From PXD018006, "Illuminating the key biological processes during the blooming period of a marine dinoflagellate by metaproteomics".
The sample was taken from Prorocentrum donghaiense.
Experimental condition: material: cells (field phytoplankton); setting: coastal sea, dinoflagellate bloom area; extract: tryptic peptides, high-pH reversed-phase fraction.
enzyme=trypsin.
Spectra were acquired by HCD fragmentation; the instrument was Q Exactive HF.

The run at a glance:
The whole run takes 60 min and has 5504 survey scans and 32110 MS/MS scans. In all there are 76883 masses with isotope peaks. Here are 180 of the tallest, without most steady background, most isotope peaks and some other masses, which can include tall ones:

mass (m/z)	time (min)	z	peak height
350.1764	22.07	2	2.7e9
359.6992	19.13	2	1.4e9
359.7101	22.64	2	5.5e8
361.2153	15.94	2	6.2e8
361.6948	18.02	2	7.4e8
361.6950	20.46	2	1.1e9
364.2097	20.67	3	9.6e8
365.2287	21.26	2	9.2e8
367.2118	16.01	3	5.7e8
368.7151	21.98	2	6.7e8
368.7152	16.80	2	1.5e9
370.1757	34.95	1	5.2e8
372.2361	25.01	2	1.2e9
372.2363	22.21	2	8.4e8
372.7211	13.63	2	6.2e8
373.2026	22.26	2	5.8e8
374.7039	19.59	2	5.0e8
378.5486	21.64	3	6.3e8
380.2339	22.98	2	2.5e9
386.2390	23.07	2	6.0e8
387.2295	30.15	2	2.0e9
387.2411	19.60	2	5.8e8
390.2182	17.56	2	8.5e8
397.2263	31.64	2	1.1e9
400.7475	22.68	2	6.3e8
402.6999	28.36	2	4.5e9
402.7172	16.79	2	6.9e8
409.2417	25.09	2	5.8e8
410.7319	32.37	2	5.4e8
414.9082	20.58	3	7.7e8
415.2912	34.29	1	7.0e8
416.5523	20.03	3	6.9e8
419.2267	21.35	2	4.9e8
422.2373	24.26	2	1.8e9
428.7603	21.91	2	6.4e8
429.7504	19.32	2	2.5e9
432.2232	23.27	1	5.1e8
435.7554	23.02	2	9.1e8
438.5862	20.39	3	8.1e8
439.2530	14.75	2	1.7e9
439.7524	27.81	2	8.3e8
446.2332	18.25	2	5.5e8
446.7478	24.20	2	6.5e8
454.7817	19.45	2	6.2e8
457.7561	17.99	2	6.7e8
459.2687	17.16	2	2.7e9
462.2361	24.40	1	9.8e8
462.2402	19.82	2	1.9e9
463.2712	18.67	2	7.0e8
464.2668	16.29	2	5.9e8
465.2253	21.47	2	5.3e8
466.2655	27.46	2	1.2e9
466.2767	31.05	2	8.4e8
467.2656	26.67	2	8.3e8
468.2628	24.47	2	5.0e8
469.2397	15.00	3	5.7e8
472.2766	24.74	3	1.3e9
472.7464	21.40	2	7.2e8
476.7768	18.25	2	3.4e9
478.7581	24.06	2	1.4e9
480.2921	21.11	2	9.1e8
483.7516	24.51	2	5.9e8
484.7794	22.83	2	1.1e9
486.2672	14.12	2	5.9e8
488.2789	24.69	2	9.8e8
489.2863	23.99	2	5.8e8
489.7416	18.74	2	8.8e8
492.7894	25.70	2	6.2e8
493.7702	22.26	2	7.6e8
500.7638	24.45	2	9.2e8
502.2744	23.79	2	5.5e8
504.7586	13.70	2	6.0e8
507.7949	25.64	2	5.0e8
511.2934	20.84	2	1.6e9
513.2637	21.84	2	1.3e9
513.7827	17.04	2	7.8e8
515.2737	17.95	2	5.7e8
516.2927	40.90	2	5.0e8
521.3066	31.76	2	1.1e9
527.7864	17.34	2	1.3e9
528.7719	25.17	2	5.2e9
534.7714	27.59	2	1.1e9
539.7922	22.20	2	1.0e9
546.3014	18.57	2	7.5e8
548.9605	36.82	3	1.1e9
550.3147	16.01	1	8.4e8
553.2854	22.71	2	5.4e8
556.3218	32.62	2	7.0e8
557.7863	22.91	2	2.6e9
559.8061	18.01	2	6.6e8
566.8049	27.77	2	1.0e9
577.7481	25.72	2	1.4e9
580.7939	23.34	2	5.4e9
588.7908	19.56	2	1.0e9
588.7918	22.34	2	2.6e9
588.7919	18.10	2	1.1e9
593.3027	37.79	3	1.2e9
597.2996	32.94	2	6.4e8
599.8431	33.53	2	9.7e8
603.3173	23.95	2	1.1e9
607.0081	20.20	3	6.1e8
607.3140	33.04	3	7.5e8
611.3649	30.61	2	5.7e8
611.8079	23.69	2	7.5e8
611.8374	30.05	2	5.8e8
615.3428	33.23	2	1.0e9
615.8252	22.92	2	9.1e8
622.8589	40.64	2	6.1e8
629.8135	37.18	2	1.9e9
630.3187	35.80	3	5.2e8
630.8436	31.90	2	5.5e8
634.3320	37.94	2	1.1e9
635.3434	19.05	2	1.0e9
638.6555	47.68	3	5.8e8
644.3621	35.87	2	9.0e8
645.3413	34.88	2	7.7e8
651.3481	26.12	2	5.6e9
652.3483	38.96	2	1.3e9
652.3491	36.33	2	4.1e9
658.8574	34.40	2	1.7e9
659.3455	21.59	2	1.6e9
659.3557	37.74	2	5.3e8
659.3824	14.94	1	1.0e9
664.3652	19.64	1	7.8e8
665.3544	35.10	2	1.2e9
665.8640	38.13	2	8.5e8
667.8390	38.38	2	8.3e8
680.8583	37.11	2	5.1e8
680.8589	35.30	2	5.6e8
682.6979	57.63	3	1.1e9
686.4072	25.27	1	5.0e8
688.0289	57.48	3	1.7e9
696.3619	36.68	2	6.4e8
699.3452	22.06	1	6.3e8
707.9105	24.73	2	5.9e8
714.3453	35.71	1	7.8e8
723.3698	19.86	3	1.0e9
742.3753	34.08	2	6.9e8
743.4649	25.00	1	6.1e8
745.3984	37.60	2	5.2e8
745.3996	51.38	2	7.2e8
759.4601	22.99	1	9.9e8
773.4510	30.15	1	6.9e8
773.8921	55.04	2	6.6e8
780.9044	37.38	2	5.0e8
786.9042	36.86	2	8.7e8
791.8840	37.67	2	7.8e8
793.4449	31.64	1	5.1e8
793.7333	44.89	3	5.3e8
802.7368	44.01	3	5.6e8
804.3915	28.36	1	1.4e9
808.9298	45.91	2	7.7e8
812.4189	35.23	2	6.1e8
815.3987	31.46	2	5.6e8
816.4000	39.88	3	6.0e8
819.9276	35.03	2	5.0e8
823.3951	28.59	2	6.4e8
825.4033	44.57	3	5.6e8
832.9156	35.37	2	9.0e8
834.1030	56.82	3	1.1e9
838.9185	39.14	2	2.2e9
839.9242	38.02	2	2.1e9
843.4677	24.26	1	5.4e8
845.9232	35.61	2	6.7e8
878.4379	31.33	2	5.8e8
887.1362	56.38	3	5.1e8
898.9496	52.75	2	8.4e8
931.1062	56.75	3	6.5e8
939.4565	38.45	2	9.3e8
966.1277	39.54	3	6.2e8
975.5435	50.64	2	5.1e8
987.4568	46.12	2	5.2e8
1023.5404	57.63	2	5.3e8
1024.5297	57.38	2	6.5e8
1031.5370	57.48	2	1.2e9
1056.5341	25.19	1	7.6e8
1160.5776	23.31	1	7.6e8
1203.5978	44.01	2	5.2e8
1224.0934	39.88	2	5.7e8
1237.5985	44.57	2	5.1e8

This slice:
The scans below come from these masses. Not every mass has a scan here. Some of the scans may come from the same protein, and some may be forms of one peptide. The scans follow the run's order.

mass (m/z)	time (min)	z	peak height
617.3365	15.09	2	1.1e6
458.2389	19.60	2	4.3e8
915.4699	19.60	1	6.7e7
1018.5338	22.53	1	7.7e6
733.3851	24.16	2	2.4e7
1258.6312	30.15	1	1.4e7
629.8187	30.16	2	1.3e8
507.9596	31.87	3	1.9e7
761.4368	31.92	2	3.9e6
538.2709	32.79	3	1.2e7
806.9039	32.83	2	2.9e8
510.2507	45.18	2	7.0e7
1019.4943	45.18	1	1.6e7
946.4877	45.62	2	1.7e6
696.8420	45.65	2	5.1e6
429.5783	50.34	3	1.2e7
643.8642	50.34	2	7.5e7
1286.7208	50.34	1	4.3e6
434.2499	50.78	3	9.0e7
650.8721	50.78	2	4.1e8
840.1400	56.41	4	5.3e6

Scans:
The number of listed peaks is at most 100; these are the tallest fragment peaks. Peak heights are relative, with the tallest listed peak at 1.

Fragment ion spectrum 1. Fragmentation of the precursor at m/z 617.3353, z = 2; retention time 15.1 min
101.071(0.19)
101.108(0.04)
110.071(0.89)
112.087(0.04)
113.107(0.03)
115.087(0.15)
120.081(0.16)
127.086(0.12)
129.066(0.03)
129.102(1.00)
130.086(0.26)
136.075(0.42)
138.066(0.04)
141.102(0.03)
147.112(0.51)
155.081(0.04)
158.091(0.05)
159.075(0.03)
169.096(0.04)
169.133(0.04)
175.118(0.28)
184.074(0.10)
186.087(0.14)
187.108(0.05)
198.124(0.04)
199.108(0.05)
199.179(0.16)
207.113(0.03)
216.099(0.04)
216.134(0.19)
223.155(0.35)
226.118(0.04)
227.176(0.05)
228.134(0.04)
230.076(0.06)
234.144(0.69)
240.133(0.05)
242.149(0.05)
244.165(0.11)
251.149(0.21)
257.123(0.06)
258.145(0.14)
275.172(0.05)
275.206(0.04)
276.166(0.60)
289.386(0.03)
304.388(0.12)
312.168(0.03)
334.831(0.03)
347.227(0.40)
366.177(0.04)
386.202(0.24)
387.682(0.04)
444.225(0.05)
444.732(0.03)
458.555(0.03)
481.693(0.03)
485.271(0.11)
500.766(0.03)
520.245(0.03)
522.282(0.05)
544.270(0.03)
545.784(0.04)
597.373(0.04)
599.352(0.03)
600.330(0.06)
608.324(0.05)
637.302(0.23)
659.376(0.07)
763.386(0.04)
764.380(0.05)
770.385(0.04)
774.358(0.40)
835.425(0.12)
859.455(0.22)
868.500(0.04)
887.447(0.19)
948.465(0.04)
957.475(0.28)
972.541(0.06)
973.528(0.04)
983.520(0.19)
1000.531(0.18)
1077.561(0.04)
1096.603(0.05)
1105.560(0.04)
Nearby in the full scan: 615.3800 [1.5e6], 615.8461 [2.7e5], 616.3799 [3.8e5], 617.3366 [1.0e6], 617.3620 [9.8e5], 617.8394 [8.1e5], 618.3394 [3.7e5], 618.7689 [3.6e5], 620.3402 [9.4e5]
Matches:
#1 HIDRDHIISK	99%
Marked peaks: 101.108 -> immonium K; 110.071 -> immonium H; 112.087 -> immonium R-NH3; 129.102 -> y1-H2O; 130.086 -> y1-NH3; 147.112 -> y1; 199.179 -> internal-II-CO; 216.134 -> y2-H2O; 223.155 -> a2; 227.176 -> internal-II; 234.144 -> y2; 251.149 -> b2; 347.227 -> y3; 366.177 -> b3; 387.682 -> b6²⁺; 444.225 -> b7²⁺; 500.766 -> b8²⁺; 522.282 -> b4; 597.373 -> y5; 608.324 -> parent-H2O²⁺; 637.302 -> b5; 774.358 -> b6; 859.455 -> a7; 868.500 -> y7; 887.447 -> b7; 983.520 -> y8; 1000.531 -> b8; 1096.603 -> y9

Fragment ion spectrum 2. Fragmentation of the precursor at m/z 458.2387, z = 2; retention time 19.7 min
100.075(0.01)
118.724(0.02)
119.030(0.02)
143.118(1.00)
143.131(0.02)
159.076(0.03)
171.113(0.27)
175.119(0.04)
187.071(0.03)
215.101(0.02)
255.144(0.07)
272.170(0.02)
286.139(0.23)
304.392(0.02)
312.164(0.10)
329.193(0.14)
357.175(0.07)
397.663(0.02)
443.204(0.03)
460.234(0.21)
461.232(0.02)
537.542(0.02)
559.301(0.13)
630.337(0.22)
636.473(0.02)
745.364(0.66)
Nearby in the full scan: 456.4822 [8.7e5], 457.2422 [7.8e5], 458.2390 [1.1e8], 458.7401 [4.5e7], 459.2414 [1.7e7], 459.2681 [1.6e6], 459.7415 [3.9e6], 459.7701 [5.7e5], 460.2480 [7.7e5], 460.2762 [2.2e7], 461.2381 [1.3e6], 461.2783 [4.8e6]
Matches:
#1 AVDAVMGPR	99%
Marked peaks: 143.118 -> a2; 159.076 -> internal-DA-CO; 171.113 -> b2; 175.119 -> y1; 187.071 -> internal-DA; 215.101 -> internal-VD; 255.144 -> y2-NH3; 272.170 -> y2; 286.139 -> b3; 312.164 -> y3-NH3; 329.193 -> y3; 357.175 -> b4; 443.204 -> y4-NH3; 460.234 -> y4; 559.301 -> y5; 630.337 -> y6; 745.364 -> y7

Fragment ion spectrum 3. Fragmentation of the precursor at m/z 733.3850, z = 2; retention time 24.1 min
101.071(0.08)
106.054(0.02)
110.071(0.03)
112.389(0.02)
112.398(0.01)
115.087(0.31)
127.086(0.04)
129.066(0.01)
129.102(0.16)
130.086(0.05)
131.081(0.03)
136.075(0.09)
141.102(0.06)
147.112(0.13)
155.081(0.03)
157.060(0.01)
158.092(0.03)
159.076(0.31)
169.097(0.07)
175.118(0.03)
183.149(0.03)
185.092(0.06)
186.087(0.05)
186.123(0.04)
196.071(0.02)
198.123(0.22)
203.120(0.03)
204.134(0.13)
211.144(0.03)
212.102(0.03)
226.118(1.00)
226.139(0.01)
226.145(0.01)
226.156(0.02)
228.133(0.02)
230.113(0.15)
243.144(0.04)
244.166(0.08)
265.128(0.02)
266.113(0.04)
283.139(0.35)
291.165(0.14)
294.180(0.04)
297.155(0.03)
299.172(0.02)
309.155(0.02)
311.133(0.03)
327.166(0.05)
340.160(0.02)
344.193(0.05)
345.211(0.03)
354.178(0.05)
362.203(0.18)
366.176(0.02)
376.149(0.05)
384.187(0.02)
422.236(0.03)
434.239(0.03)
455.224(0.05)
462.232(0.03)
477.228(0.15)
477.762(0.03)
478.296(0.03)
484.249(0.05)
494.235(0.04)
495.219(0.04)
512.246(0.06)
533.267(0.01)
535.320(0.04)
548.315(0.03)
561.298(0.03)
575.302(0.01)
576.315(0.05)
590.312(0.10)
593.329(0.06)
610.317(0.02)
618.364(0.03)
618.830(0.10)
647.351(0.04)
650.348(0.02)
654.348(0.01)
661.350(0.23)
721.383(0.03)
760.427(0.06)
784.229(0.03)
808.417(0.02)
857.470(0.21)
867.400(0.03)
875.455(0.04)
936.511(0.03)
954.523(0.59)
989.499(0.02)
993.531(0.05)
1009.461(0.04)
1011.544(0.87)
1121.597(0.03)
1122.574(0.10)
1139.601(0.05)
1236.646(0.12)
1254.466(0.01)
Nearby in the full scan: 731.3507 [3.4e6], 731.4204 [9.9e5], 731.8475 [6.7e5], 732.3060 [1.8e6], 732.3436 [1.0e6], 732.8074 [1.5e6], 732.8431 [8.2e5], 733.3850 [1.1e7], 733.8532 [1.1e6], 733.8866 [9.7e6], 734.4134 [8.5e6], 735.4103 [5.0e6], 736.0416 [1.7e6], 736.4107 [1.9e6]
Matches:
#1 TGAPQGPPVALDASGK	99%
Marked peaks: 101.071 -> immonium Q; 127.086 -> internal-GP-CO; 129.066 -> internal-GA; 129.102 -> y1-H2O; 130.086 -> y1-NH3; 131.081 -> a2; 141.102 -> internal-AP-CO; 147.112 -> y1; 155.081 -> internal-GP; 158.092 -> internal-QG-CO; 159.076 -> b2; 169.097 -> internal-AP; 186.087 -> internal-QG; 186.123 -> y2-H2O; 198.123 -> internal-PQ-CO; 204.134 -> y2; 212.102 -> b3-H2O; 226.118 -> internal-PQ; 230.113 -> b3; 283.139 -> internal-PQG; 291.165 -> y3; 294.180 -> internal-PPV; 297.155 -> internal-APQ; 299.172 -> a4; 309.155 -> b4-H2O; 327.166 -> b4; 344.193 -> y4-H2O; 354.178 -> internal-GAPQ; 362.203 -> y4; 455.224 -> b5; 477.228 -> y5; 477.762 -> y10²⁺; 484.249 -> a6; 494.235 -> b6-H2O; 495.219 -> b6-NH3; 512.246 -> b6; 561.298 -> y12-H2O²⁺; 576.315 -> internal-PQGPPV; 590.312 -> y6; 593.329 -> internal-PPVALD; 610.317 -> y13-NH3²⁺; 618.830 -> y13²⁺; 654.348 -> y14²⁺; 661.350 -> y7; 857.470 -> y9; 936.511 -> y10-H2O; 954.523 -> y10; 993.531 -> y11-H2O; 1011.544 -> y11; 1121.597 -> y12-H2O; 1122.574 -> y12-NH3; 1139.601 -> y12; 1236.646 -> y13

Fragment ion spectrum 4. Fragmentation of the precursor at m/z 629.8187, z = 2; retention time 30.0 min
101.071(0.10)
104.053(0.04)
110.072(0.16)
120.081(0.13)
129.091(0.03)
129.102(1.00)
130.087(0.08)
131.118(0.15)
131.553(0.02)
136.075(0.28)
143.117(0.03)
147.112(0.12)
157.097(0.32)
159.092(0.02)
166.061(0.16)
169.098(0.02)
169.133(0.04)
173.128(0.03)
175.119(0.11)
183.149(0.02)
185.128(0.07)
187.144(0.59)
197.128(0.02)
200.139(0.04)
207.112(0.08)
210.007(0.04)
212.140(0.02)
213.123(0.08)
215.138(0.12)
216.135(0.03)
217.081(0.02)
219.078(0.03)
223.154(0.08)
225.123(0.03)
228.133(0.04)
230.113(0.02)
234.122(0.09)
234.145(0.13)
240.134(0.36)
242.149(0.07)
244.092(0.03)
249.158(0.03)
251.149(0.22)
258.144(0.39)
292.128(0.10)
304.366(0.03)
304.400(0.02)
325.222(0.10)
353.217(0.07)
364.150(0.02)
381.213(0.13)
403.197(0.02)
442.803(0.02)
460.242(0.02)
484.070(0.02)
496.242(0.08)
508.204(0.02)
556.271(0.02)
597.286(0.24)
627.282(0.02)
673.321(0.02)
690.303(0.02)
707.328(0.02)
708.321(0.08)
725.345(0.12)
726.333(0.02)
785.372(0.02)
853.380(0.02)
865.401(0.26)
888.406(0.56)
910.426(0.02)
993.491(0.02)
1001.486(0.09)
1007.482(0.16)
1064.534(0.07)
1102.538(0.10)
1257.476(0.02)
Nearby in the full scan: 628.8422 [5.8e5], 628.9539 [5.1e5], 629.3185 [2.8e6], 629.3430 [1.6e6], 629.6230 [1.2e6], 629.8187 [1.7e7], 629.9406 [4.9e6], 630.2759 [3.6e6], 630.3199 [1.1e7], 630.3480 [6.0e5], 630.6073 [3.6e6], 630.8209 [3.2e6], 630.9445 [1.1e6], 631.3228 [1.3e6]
Matches:
#1 GVTIYQTDFSK	99%
Marked peaks: 101.071 -> immonium Q; 120.081 -> immonium F; 129.102 -> a2; 130.087 -> y1-NH3; 136.075 -> immonium Y; 147.112 -> y1; 157.097 -> b2; 187.144 -> internal-TI-CO; 197.128 -> internal-TI-H2O; 215.138 -> internal-TI; 216.135 -> y2-H2O; 217.081 -> internal-TD; 230.113 -> internal-QT; 234.145 -> y2; 240.134 -> b3-H2O; 258.144 -> b3; 292.128 -> internal-YQ; 353.217 -> b4-H2O; 364.150 -> internal-TDF; 381.213 -> y3; 496.242 -> y4; 508.204 -> internal-YQTD; 597.286 -> y5; 707.328 -> y6-H2O; 708.321 -> y6-NH3; 725.345 -> y6; 888.406 -> y7; 1001.486 -> y8; 1007.482 -> b9-H2O; 1102.538 -> y9

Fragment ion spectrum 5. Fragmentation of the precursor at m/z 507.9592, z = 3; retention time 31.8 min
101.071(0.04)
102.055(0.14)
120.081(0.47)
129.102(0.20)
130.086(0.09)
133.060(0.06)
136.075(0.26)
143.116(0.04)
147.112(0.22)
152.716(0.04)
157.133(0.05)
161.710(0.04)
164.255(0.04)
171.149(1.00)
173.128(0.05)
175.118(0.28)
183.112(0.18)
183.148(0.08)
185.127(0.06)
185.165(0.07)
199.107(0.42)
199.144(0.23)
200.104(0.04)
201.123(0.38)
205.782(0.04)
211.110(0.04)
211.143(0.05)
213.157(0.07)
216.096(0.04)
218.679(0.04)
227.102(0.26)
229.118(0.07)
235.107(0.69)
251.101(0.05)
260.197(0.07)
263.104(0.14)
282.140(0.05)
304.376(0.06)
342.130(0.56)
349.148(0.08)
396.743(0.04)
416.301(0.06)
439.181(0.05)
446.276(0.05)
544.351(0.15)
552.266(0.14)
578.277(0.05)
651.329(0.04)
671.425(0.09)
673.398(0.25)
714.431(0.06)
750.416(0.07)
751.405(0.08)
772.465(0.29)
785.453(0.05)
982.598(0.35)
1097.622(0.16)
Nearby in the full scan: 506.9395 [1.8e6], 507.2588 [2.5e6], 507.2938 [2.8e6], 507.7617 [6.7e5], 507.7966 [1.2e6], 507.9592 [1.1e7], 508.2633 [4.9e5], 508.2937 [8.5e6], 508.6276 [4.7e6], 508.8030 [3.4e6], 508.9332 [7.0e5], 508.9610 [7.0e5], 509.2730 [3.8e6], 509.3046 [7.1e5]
Matches:
#1 VVPEDPIVEQLKR	98%
Marked peaks: 101.071 -> immonium Q; 102.055 -> immonium E; 171.149 -> a2; 175.118 -> y1; 199.144 -> b2; 342.130 -> internal-PED; 416.301 -> y3; 439.181 -> internal-PEDP; 544.351 -> y4; 552.266 -> internal-PEDPI; 651.329 -> internal-PEDPIV; 673.398 -> y5; 750.416 -> b7; 772.465 -> y6; 982.598 -> y8; 1097.622 -> y9

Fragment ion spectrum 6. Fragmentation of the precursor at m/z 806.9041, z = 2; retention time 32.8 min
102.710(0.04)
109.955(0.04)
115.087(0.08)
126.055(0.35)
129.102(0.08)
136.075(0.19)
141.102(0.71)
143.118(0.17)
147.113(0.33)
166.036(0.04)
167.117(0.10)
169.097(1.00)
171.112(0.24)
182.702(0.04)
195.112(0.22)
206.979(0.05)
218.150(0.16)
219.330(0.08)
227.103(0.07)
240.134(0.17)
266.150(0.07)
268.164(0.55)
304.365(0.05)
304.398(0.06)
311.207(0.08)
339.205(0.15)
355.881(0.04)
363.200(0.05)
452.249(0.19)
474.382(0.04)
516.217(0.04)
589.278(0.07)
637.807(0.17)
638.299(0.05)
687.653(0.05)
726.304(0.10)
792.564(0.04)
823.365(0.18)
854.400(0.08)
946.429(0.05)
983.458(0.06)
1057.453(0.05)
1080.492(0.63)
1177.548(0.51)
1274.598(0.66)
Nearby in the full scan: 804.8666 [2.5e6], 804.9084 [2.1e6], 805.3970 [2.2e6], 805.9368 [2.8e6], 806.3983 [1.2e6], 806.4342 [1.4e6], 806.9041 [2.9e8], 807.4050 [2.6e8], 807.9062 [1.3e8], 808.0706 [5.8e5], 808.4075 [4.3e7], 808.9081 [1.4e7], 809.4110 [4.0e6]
Matches:
#1 VAPAPPPETWDAYAK	99%
Marked peaks: 129.102 -> y1-H2O; 136.075 -> immonium Y; 141.102 -> internal-AP-CO; 143.118 -> a2; 147.113 -> y1; 167.117 -> internal-PP-CO; 169.097 -> internal-AP; 171.112 -> b2; 195.112 -> internal-PP; 218.150 -> y2; 227.103 -> internal-PE; 240.134 -> internal-APA; 266.150 -> internal-PAP; 268.164 -> b3; 311.207 -> a4; 339.205 -> b4; 363.200 -> y3-H2O; 452.249 -> y4; 589.278 -> y10²⁺; 637.807 -> y11²⁺; 726.304 -> internal-PPETWD; 854.400 -> y7; 983.458 -> y8; 1080.492 -> y9; 1177.548 -> y10; 1274.598 -> y11

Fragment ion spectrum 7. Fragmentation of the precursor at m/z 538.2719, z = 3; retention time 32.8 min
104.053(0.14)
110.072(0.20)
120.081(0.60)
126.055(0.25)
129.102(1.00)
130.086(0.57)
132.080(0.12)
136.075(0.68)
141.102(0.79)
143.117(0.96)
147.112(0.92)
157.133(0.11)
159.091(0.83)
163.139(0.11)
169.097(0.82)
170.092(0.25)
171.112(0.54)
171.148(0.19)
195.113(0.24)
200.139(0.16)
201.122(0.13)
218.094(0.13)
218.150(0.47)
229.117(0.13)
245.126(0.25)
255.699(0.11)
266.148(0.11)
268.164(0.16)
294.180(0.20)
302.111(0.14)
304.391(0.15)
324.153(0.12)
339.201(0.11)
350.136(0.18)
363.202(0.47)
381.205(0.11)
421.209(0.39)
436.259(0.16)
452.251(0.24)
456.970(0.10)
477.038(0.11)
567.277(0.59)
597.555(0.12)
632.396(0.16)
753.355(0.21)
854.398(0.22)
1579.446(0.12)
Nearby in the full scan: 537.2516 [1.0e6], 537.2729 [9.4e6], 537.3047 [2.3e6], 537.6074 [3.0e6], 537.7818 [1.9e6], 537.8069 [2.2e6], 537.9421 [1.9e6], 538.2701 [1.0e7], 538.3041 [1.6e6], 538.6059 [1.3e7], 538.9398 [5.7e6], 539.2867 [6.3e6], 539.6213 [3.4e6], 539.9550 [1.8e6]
The same neutral mass as scan 6, at another charge and at about the same time. Shared peaks include that scan's b2, b3, b4, y1, y2, y4 and y7.
Matches:
#1 VAPAPPPETWDAYAK	99%
Marked peaks: 129.102 -> y1-H2O; 130.086 -> y1-NH3; 136.075 -> immonium Y; 141.102 -> internal-AP-CO; 143.117 -> a2; 147.112 -> y1; 159.091 -> immonium W; 169.097 -> internal-AP; 171.112 -> b2; 195.113 -> internal-PP; 200.139 -> y2-H2O; 201.122 -> y2-NH3; 218.150 -> y2; 266.148 -> internal-PAP; 268.164 -> b3; 302.111 -> internal-WD; 324.153 -> internal-PPE; 339.201 -> b4; 350.136 -> internal-DAY; 363.202 -> y3-H2O; 421.209 -> internal-PPPE; 436.259 -> b5; 452.251 -> y4; 567.277 -> y5; 753.355 -> y6; 854.398 -> y7

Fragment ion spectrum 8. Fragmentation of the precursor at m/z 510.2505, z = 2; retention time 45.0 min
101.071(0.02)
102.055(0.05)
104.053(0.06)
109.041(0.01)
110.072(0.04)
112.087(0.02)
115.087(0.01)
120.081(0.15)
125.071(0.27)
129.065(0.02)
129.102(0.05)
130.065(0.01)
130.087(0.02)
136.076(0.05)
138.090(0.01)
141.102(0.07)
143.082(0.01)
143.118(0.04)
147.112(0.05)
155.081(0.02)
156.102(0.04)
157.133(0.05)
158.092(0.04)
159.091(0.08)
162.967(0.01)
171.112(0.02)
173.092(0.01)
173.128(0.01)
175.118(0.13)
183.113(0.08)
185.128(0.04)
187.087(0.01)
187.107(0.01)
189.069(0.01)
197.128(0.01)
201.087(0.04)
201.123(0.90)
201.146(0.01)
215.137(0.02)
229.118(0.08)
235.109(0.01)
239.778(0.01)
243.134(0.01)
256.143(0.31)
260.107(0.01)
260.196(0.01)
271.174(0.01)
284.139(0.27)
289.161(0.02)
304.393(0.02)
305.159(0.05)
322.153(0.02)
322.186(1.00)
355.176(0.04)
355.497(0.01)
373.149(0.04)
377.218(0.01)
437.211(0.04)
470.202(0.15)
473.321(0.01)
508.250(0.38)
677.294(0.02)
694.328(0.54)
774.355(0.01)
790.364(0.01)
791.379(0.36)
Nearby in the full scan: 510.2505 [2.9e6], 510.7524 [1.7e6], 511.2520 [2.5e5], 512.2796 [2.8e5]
Matches:
#1 DLPWADFR	99%
Marked peaks: 112.087 -> immonium R-NH3; 120.081 -> immonium F; 158.092 -> y1-NH3; 159.091 -> immonium W; 175.118 -> y1; 201.123 -> a2; 229.118 -> b2; 256.143 -> internal-PW-CO; 284.139 -> internal-PW; 305.159 -> y2-NH3; 322.186 -> y2; 355.176 -> internal-PWA; 373.149 -> internal-WAD; 437.211 -> y3; 470.202 -> internal-PWAD; 508.250 -> y4; 677.294 -> y5-NH3; 694.328 -> y5; 774.355 -> y6-NH3; 791.379 -> y6

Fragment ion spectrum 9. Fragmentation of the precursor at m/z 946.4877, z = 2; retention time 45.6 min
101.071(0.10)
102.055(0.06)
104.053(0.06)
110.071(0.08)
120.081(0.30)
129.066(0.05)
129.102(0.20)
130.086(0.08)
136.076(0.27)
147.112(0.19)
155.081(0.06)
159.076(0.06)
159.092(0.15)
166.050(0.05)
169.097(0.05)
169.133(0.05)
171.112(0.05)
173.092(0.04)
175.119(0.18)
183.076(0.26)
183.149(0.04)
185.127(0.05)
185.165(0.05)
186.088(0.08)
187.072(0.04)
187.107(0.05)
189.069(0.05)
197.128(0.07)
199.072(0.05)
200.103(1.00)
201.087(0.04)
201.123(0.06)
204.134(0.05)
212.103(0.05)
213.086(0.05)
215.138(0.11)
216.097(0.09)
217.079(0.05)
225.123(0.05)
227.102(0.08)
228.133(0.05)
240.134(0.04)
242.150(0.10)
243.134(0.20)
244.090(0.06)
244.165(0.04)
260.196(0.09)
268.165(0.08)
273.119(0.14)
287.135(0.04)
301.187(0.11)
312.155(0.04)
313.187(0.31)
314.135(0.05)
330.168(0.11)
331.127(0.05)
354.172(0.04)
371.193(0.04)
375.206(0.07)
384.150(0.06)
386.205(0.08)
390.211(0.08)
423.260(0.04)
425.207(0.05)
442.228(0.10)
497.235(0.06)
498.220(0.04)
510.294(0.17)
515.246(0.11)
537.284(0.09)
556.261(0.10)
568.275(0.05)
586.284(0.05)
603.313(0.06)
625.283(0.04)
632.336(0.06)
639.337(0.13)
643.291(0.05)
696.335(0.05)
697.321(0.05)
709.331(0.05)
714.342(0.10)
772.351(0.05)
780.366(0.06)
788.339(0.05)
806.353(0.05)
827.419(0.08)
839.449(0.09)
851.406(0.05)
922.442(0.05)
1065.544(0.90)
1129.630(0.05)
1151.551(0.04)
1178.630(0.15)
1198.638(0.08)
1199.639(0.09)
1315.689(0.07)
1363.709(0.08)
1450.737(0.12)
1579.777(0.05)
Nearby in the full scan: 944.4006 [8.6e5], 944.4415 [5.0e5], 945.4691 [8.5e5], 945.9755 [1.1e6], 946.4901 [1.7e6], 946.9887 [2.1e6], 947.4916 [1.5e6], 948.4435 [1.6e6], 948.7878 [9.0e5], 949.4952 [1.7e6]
Matches:
#1 AQLESGQIP(ox)EAIESYLK	45%
Marked peaks: 101.071 -> immonium Q; 102.055 -> immonium E; 129.102 -> y1-H2O; 130.086 -> y1-NH3; 136.076 -> immonium Y; 147.112 -> y1; 173.092 -> internal-EA-CO; 183.076 -> b2-NH3; 185.127 -> internal-AI; 186.088 -> internal-GQ; 200.103 -> b2; 201.087 -> internal-EA; 215.138 -> internal-LE-CO; 225.123 -> internal-LE-H2O; 242.150 -> internal-QL; 243.134 -> internal-LE; 260.196 -> y2; 273.119 -> internal-SGQ; 312.155 -> internal-LES-H2O; 313.187 -> b3; 314.135 -> internal-P(ox)EA; 330.168 -> internal-LES; 371.193 -> internal-QLE; 386.205 -> internal-SGQI; 423.260 -> y3; 425.207 -> b4-NH3; 442.228 -> b4; 510.294 -> y4; 556.261 -> internal-P(ox)EAIE; 568.275 -> b6-H2O; 586.284 -> b6; 639.337 -> y5; 643.291 -> internal-P(ox)EAIES; 696.335 -> b7-H2O; 697.321 -> b7-NH3; 714.342 -> b7; 827.419 -> b8; 1065.544 -> y9; 1178.630 -> y10; 1363.709 -> y12; 1450.737 -> y13; 1579.777 -> y14

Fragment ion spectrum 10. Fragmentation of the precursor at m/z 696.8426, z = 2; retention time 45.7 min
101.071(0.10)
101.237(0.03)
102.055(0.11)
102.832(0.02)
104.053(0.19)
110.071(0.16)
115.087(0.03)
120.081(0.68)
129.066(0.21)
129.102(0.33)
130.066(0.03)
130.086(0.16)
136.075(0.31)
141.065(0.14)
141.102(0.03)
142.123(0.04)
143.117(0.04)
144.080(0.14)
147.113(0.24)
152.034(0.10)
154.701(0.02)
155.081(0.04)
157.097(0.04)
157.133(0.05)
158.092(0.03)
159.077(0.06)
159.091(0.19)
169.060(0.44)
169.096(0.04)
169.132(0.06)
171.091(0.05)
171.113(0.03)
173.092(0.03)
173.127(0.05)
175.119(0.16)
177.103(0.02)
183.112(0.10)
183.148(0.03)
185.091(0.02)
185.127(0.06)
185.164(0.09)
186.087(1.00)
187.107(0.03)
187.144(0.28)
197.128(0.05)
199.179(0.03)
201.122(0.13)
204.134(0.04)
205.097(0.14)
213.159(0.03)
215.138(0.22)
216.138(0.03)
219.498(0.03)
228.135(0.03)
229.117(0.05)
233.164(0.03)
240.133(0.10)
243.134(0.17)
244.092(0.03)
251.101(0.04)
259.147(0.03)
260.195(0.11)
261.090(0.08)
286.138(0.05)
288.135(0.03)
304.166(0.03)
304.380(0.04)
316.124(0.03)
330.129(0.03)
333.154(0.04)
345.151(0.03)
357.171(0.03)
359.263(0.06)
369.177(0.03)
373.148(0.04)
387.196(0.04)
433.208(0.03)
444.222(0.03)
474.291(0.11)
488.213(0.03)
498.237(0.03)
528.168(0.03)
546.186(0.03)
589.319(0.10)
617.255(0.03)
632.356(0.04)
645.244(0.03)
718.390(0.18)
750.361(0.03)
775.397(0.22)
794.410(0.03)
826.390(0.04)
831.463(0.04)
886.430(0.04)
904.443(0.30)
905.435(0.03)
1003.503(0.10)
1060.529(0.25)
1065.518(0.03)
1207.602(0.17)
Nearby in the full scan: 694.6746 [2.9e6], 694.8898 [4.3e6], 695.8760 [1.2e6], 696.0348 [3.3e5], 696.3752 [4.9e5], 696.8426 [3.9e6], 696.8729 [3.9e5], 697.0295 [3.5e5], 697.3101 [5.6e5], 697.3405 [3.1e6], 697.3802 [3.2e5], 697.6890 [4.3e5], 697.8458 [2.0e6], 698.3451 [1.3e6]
Matches:
#1 GQFGVEWDDVLK	99%
Marked peaks: 101.071 -> immonium Q; 102.055 -> immonium E; 120.081 -> immonium F; 129.102 -> y1-H2O; 130.086 -> y1-NH3; 147.113 -> y1; 157.097 -> internal-GV; 158.092 -> a2; 159.091 -> immonium W; 169.060 -> b2-NH3; 177.103 -> internal-FG-CO; 185.164 -> internal-VL-CO; 186.087 -> b2; 201.122 -> internal-VE-CO; 205.097 -> internal-FG; 213.159 -> internal-VL; 229.117 -> internal-VE; 260.195 -> y2; 286.138 -> internal-GVE; 304.166 -> internal-FGV; 316.124 -> b3-NH3; 330.129 -> internal-DDV; 333.154 -> b3; 359.263 -> y3; 373.148 -> b4-NH3; 433.208 -> internal-FGVE; 474.291 -> y4; 546.186 -> internal-EWDD; 589.319 -> y5; 775.397 -> y6; 886.430 -> y7-H2O; 904.443 -> y7; 1003.503 -> y8; 1060.529 -> y9; 1207.602 -> y10

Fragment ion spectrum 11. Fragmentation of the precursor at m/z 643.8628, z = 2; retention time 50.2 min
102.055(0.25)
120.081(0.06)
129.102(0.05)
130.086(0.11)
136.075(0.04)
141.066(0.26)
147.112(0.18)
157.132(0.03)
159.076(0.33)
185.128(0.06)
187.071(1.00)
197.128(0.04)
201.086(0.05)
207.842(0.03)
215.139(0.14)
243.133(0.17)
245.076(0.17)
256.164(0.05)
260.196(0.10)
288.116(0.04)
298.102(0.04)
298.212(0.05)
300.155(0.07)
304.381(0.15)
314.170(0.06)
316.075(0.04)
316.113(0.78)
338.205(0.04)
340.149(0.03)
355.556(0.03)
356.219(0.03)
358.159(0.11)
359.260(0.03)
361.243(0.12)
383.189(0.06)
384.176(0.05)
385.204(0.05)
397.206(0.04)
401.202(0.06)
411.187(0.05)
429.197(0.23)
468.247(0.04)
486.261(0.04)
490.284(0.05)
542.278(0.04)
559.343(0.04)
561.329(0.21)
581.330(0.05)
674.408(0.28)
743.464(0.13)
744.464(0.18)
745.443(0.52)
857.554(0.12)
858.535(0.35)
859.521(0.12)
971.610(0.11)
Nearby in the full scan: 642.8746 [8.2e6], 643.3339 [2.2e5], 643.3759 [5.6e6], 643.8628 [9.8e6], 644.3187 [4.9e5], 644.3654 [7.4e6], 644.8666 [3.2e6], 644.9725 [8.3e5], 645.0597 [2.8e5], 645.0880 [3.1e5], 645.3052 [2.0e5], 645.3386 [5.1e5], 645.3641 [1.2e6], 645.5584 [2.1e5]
Matches:
#1 GEELLALAETIK	99%
Marked peaks: 102.055 -> immonium E; 129.102 -> y1-H2O; 130.086 -> y1-NH3; 147.112 -> y1; 157.132 -> internal-LA-CO; 159.076 -> a2; 185.128 -> internal-LA; 187.071 -> b2; 197.128 -> internal-TI-H2O; 201.086 -> internal-AE; 215.139 -> internal-TI; 243.133 -> internal-EL; 256.164 -> internal-ALA; 260.196 -> y2; 288.116 -> a3; 298.102 -> b3-H2O; 298.212 -> internal-LLA; 314.170 -> internal-LAE; 316.113 -> b3; 338.205 -> internal-ELL-H2O; 356.219 -> internal-ELL; 361.243 -> y3; 385.204 -> internal-ALAE; 401.202 -> a4; 411.187 -> b4-H2O; 429.197 -> b4; 490.284 -> y4; 542.278 -> b5; 674.408 -> y6; 745.443 -> y7; 858.535 -> y8; 971.610 -> y9

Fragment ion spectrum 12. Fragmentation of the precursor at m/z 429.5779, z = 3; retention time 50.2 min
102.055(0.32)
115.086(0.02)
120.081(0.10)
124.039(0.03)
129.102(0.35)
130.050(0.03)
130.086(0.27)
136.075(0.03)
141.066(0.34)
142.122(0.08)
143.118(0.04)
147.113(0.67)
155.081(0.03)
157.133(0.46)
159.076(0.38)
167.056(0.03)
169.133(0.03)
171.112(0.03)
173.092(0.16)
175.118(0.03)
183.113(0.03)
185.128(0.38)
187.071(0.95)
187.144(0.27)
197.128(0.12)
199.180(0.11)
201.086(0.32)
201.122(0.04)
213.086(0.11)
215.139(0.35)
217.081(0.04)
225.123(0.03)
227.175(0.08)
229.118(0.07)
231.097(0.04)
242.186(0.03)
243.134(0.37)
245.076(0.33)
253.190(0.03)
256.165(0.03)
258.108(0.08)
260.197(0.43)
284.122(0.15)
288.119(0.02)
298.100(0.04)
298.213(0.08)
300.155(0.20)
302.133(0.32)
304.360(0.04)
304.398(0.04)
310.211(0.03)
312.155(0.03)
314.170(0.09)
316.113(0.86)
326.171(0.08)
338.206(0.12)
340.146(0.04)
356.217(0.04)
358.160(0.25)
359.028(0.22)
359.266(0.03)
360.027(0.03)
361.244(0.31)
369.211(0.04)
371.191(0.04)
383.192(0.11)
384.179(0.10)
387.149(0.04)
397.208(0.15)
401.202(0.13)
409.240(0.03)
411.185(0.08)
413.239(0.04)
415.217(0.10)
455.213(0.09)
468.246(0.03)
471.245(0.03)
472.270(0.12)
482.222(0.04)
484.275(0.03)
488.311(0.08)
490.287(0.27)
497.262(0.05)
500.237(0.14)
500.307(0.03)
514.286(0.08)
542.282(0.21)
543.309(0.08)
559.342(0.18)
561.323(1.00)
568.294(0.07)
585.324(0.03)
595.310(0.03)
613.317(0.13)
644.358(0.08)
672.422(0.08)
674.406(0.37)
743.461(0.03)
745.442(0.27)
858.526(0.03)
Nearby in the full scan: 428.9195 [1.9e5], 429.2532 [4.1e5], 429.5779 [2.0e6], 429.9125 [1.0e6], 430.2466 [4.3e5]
The same neutral mass as scan 11, at another charge and at about the same time. Recurring here: scan 11's b5, y1, y2, y3, y4, y6, y7 and y8.
Matches:
#1 GEELLALAETIK	99%
Marked peaks: 102.055 -> immonium E; 129.102 -> y1-H2O; 130.086 -> y1-NH3; 147.113 -> y1; 157.133 -> internal-LA-CO; 159.076 -> a2; 173.092 -> internal-AE-CO; 185.128 -> internal-LA; 187.071 -> b2; 187.144 -> internal-TI-CO; 197.128 -> internal-TI-H2O; 199.180 -> internal-LL-CO; 201.086 -> internal-AE; 213.086 -> internal-ET-H2O; 215.139 -> internal-TI; 225.123 -> internal-EL-H2O; 227.175 -> internal-LL; 231.097 -> internal-ET; 242.186 -> y2-H2O; 243.134 -> internal-EL; 256.165 -> internal-ALA; 260.197 -> y2; 284.122 -> internal-AET-H2O; 288.119 -> a3; 298.100 -> b3-H2O; 298.213 -> internal-LLA; 302.133 -> internal-AET; 314.170 -> internal-LAE; 316.113 -> b3; 338.206 -> internal-ELL-H2O; 356.217 -> internal-ELL; 361.244 -> y3; 411.185 -> b4-H2O; 415.217 -> internal-LAET; 472.270 -> y4-H2O; 490.287 -> y4; 514.286 -> a5; 542.282 -> b5; 543.309 -> y5-H2O; 561.323 -> y5; 585.324 -> a6; 595.310 -> b6-H2O; 613.317 -> b6; 674.406 -> y6; 745.442 -> y7; 858.526 -> y8

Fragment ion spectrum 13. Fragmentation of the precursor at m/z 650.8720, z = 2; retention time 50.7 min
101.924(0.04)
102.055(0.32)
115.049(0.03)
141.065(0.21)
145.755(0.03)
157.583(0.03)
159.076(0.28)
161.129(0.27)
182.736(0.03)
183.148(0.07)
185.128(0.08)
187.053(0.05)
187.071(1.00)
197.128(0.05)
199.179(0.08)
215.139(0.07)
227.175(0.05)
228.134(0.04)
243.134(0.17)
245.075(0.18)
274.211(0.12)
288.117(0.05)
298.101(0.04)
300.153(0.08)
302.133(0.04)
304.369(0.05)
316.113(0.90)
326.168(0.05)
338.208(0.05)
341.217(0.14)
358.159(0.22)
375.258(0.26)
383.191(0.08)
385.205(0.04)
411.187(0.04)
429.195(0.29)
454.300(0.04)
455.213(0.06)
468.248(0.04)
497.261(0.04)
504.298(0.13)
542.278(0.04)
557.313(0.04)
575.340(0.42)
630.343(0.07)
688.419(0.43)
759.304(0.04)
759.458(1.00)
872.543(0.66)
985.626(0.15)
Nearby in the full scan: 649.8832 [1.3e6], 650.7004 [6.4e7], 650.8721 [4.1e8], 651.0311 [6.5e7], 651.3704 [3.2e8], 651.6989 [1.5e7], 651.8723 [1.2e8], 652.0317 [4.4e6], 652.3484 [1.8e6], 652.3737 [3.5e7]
Matches: unidentified

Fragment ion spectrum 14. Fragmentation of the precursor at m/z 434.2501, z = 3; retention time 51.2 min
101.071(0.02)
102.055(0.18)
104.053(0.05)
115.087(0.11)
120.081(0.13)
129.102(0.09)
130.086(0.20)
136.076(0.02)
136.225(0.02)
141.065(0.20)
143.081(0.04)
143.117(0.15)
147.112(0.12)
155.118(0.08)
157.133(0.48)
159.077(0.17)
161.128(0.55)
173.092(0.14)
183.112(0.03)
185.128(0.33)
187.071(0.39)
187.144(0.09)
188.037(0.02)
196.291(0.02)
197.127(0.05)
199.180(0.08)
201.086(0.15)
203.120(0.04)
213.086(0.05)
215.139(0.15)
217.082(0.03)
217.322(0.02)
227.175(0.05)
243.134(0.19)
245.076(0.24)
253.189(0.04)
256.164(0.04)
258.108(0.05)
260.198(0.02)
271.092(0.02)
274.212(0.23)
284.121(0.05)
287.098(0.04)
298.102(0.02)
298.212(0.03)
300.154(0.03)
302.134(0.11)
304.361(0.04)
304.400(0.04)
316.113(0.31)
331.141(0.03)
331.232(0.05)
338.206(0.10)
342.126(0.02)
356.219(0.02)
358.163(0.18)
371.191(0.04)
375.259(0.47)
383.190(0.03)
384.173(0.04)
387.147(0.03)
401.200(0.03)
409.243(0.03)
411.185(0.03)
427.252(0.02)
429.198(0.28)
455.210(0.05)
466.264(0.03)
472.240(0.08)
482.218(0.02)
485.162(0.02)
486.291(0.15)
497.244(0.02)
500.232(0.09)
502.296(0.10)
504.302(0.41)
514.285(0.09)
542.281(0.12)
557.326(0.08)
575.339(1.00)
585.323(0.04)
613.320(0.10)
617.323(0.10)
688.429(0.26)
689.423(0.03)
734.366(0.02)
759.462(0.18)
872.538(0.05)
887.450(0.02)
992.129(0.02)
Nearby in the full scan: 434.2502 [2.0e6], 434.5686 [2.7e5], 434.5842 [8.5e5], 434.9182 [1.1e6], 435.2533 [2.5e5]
Matches:
#1 GEELLALAETIK(me)	40%
#2 GEELLALAE(me)TIK	10%
These differ only in where the modification sits.
Marked peaks (first sequence): 102.055 -> immonium E; 143.117 -> y1-H2O; 157.133 -> internal-LA-CO; 159.077 -> a2; 161.128 -> y1; 173.092 -> internal-AE-CO; 185.128 -> internal-LA; 187.071 -> b2; 187.144 -> internal-TI-CO; 197.127 -> internal-TI-H2O; 199.180 -> internal-LL-CO; 201.086 -> internal-AE; 215.139 -> internal-TI; 227.175 -> internal-LL; 243.134 -> internal-EL; 256.164 -> internal-ALA; 274.212 -> y2; 284.121 -> internal-AET-H2O; 298.102 -> b3-H2O; 298.212 -> internal-LLA; 302.134 -> internal-AET; 316.113 -> b3; 338.206 -> internal-ELL-H2O; 356.219 -> internal-ELL; 375.259 -> y3; 401.200 -> a4; 411.185 -> b4-H2O; 427.252 -> internal-ELLA; 429.198 -> b4; 486.291 -> y4-H2O; 504.302 -> y4; 514.285 -> a5; 542.281 -> b5; 557.326 -> y5-H2O; 575.339 -> y5; 585.323 -> a6; 613.320 -> b6; 688.429 -> y6; 759.462 -> y7; 872.538 -> y8

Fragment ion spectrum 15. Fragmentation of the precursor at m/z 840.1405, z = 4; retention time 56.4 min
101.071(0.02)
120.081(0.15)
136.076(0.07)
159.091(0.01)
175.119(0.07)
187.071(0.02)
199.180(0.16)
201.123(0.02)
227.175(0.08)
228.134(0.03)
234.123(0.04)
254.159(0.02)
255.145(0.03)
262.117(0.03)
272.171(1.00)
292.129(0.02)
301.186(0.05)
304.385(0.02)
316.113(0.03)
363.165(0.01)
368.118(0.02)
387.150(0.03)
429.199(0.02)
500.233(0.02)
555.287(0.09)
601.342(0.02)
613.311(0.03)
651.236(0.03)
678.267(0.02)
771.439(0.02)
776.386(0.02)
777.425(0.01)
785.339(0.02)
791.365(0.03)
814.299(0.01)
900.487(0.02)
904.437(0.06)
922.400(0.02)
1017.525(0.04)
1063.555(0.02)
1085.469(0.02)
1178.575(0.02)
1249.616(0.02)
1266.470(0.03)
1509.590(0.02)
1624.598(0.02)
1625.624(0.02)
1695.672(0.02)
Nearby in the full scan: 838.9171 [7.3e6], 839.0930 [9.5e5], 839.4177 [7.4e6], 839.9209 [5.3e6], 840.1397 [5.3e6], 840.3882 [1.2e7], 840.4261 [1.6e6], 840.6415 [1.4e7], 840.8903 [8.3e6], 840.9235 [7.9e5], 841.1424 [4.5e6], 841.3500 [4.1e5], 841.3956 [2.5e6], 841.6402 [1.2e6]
Matches: not identified

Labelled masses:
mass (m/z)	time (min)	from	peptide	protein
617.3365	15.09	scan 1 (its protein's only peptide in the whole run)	HIDRDHIISK	Uncharacterized protein (A0ABN9UPE8) (rests on one peptide)
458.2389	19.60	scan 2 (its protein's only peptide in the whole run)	AVDAVMGPR	CHCH domain-containing protein (A0ABN9S2C3) (rests on one peptide)
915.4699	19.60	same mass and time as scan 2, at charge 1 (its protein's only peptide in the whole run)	AVDAVMGPR	CHCH domain-containing protein (A0ABN9S2C3) (rests on one peptide)
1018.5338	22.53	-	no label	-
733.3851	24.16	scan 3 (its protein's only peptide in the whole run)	TGAPQGPPVALDASGK	SURP motif domain-containing protein (A0ABN9YDP5) (rests on one peptide)
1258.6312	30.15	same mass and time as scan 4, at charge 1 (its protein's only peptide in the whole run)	GVTIYQTDFSK	Uncharacterized protein (A0ABN9R9G7) (rests on one peptide)
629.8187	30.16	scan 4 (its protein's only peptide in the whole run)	GVTIYQTDFSK	Uncharacterized protein (A0ABN9R9G7) (rests on one peptide)
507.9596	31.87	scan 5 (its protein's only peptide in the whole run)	VVPEDPIVEQLKR	Protein C10 (A0ABN9Q860) (rests on one peptide)
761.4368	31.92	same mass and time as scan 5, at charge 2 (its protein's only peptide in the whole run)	VVPEDPIVEQLKR	Protein C10 (A0ABN9Q860) (rests on one peptide)
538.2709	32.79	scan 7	VAPAPPPETWDAYAK	Uncharacterized protein (A0ABN9W5L5)
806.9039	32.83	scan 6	VAPAPPPETWDAYAK	Uncharacterized protein (A0ABN9W5L5)
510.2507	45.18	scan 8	DLPWADFR	Nucleoside-diphosphate kinase (A0ABN9RCM9)
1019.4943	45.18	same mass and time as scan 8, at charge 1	DLPWADFR	Nucleoside-diphosphate kinase (A0ABN9RCM9)
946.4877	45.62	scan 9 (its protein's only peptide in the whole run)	AQLESGQIP(ox)EAIESYLK (only a guess)	Clathrin heavy chain (A0ABN9RQ21), if the peptide is right (rests on one peptide)
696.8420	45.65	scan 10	GQFGVEWDDVLK	Nucleoside-diphosphate kinase (A0ABN9RCM9)
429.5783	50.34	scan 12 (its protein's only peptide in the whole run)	GEELLALAETIK	Uncharacterized protein (A0ABN9R288) (rests on one peptide)
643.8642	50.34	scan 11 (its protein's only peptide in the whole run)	GEELLALAETIK	Uncharacterized protein (A0ABN9R288) (rests on one peptide)
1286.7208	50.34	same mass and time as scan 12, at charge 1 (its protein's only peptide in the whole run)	GEELLALAETIK	Uncharacterized protein (A0ABN9R288) (rests on one peptide)
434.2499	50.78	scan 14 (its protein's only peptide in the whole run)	GEELLALAETIK(me) (only a guess)	Uncharacterized protein (A0ABN9R288), if the peptide is right (rests on one peptide)
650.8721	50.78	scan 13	no label	-
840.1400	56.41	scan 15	no label	-

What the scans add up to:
- Scans 8 and 10: 2 peptides of Nucleoside-diphosphate kinase (PCOR1329_LOCUS18876, A0ABN9RCM9, Prorocentrum cordatum). These scans cover residues 79-90 and 176-183 of its 529 residues.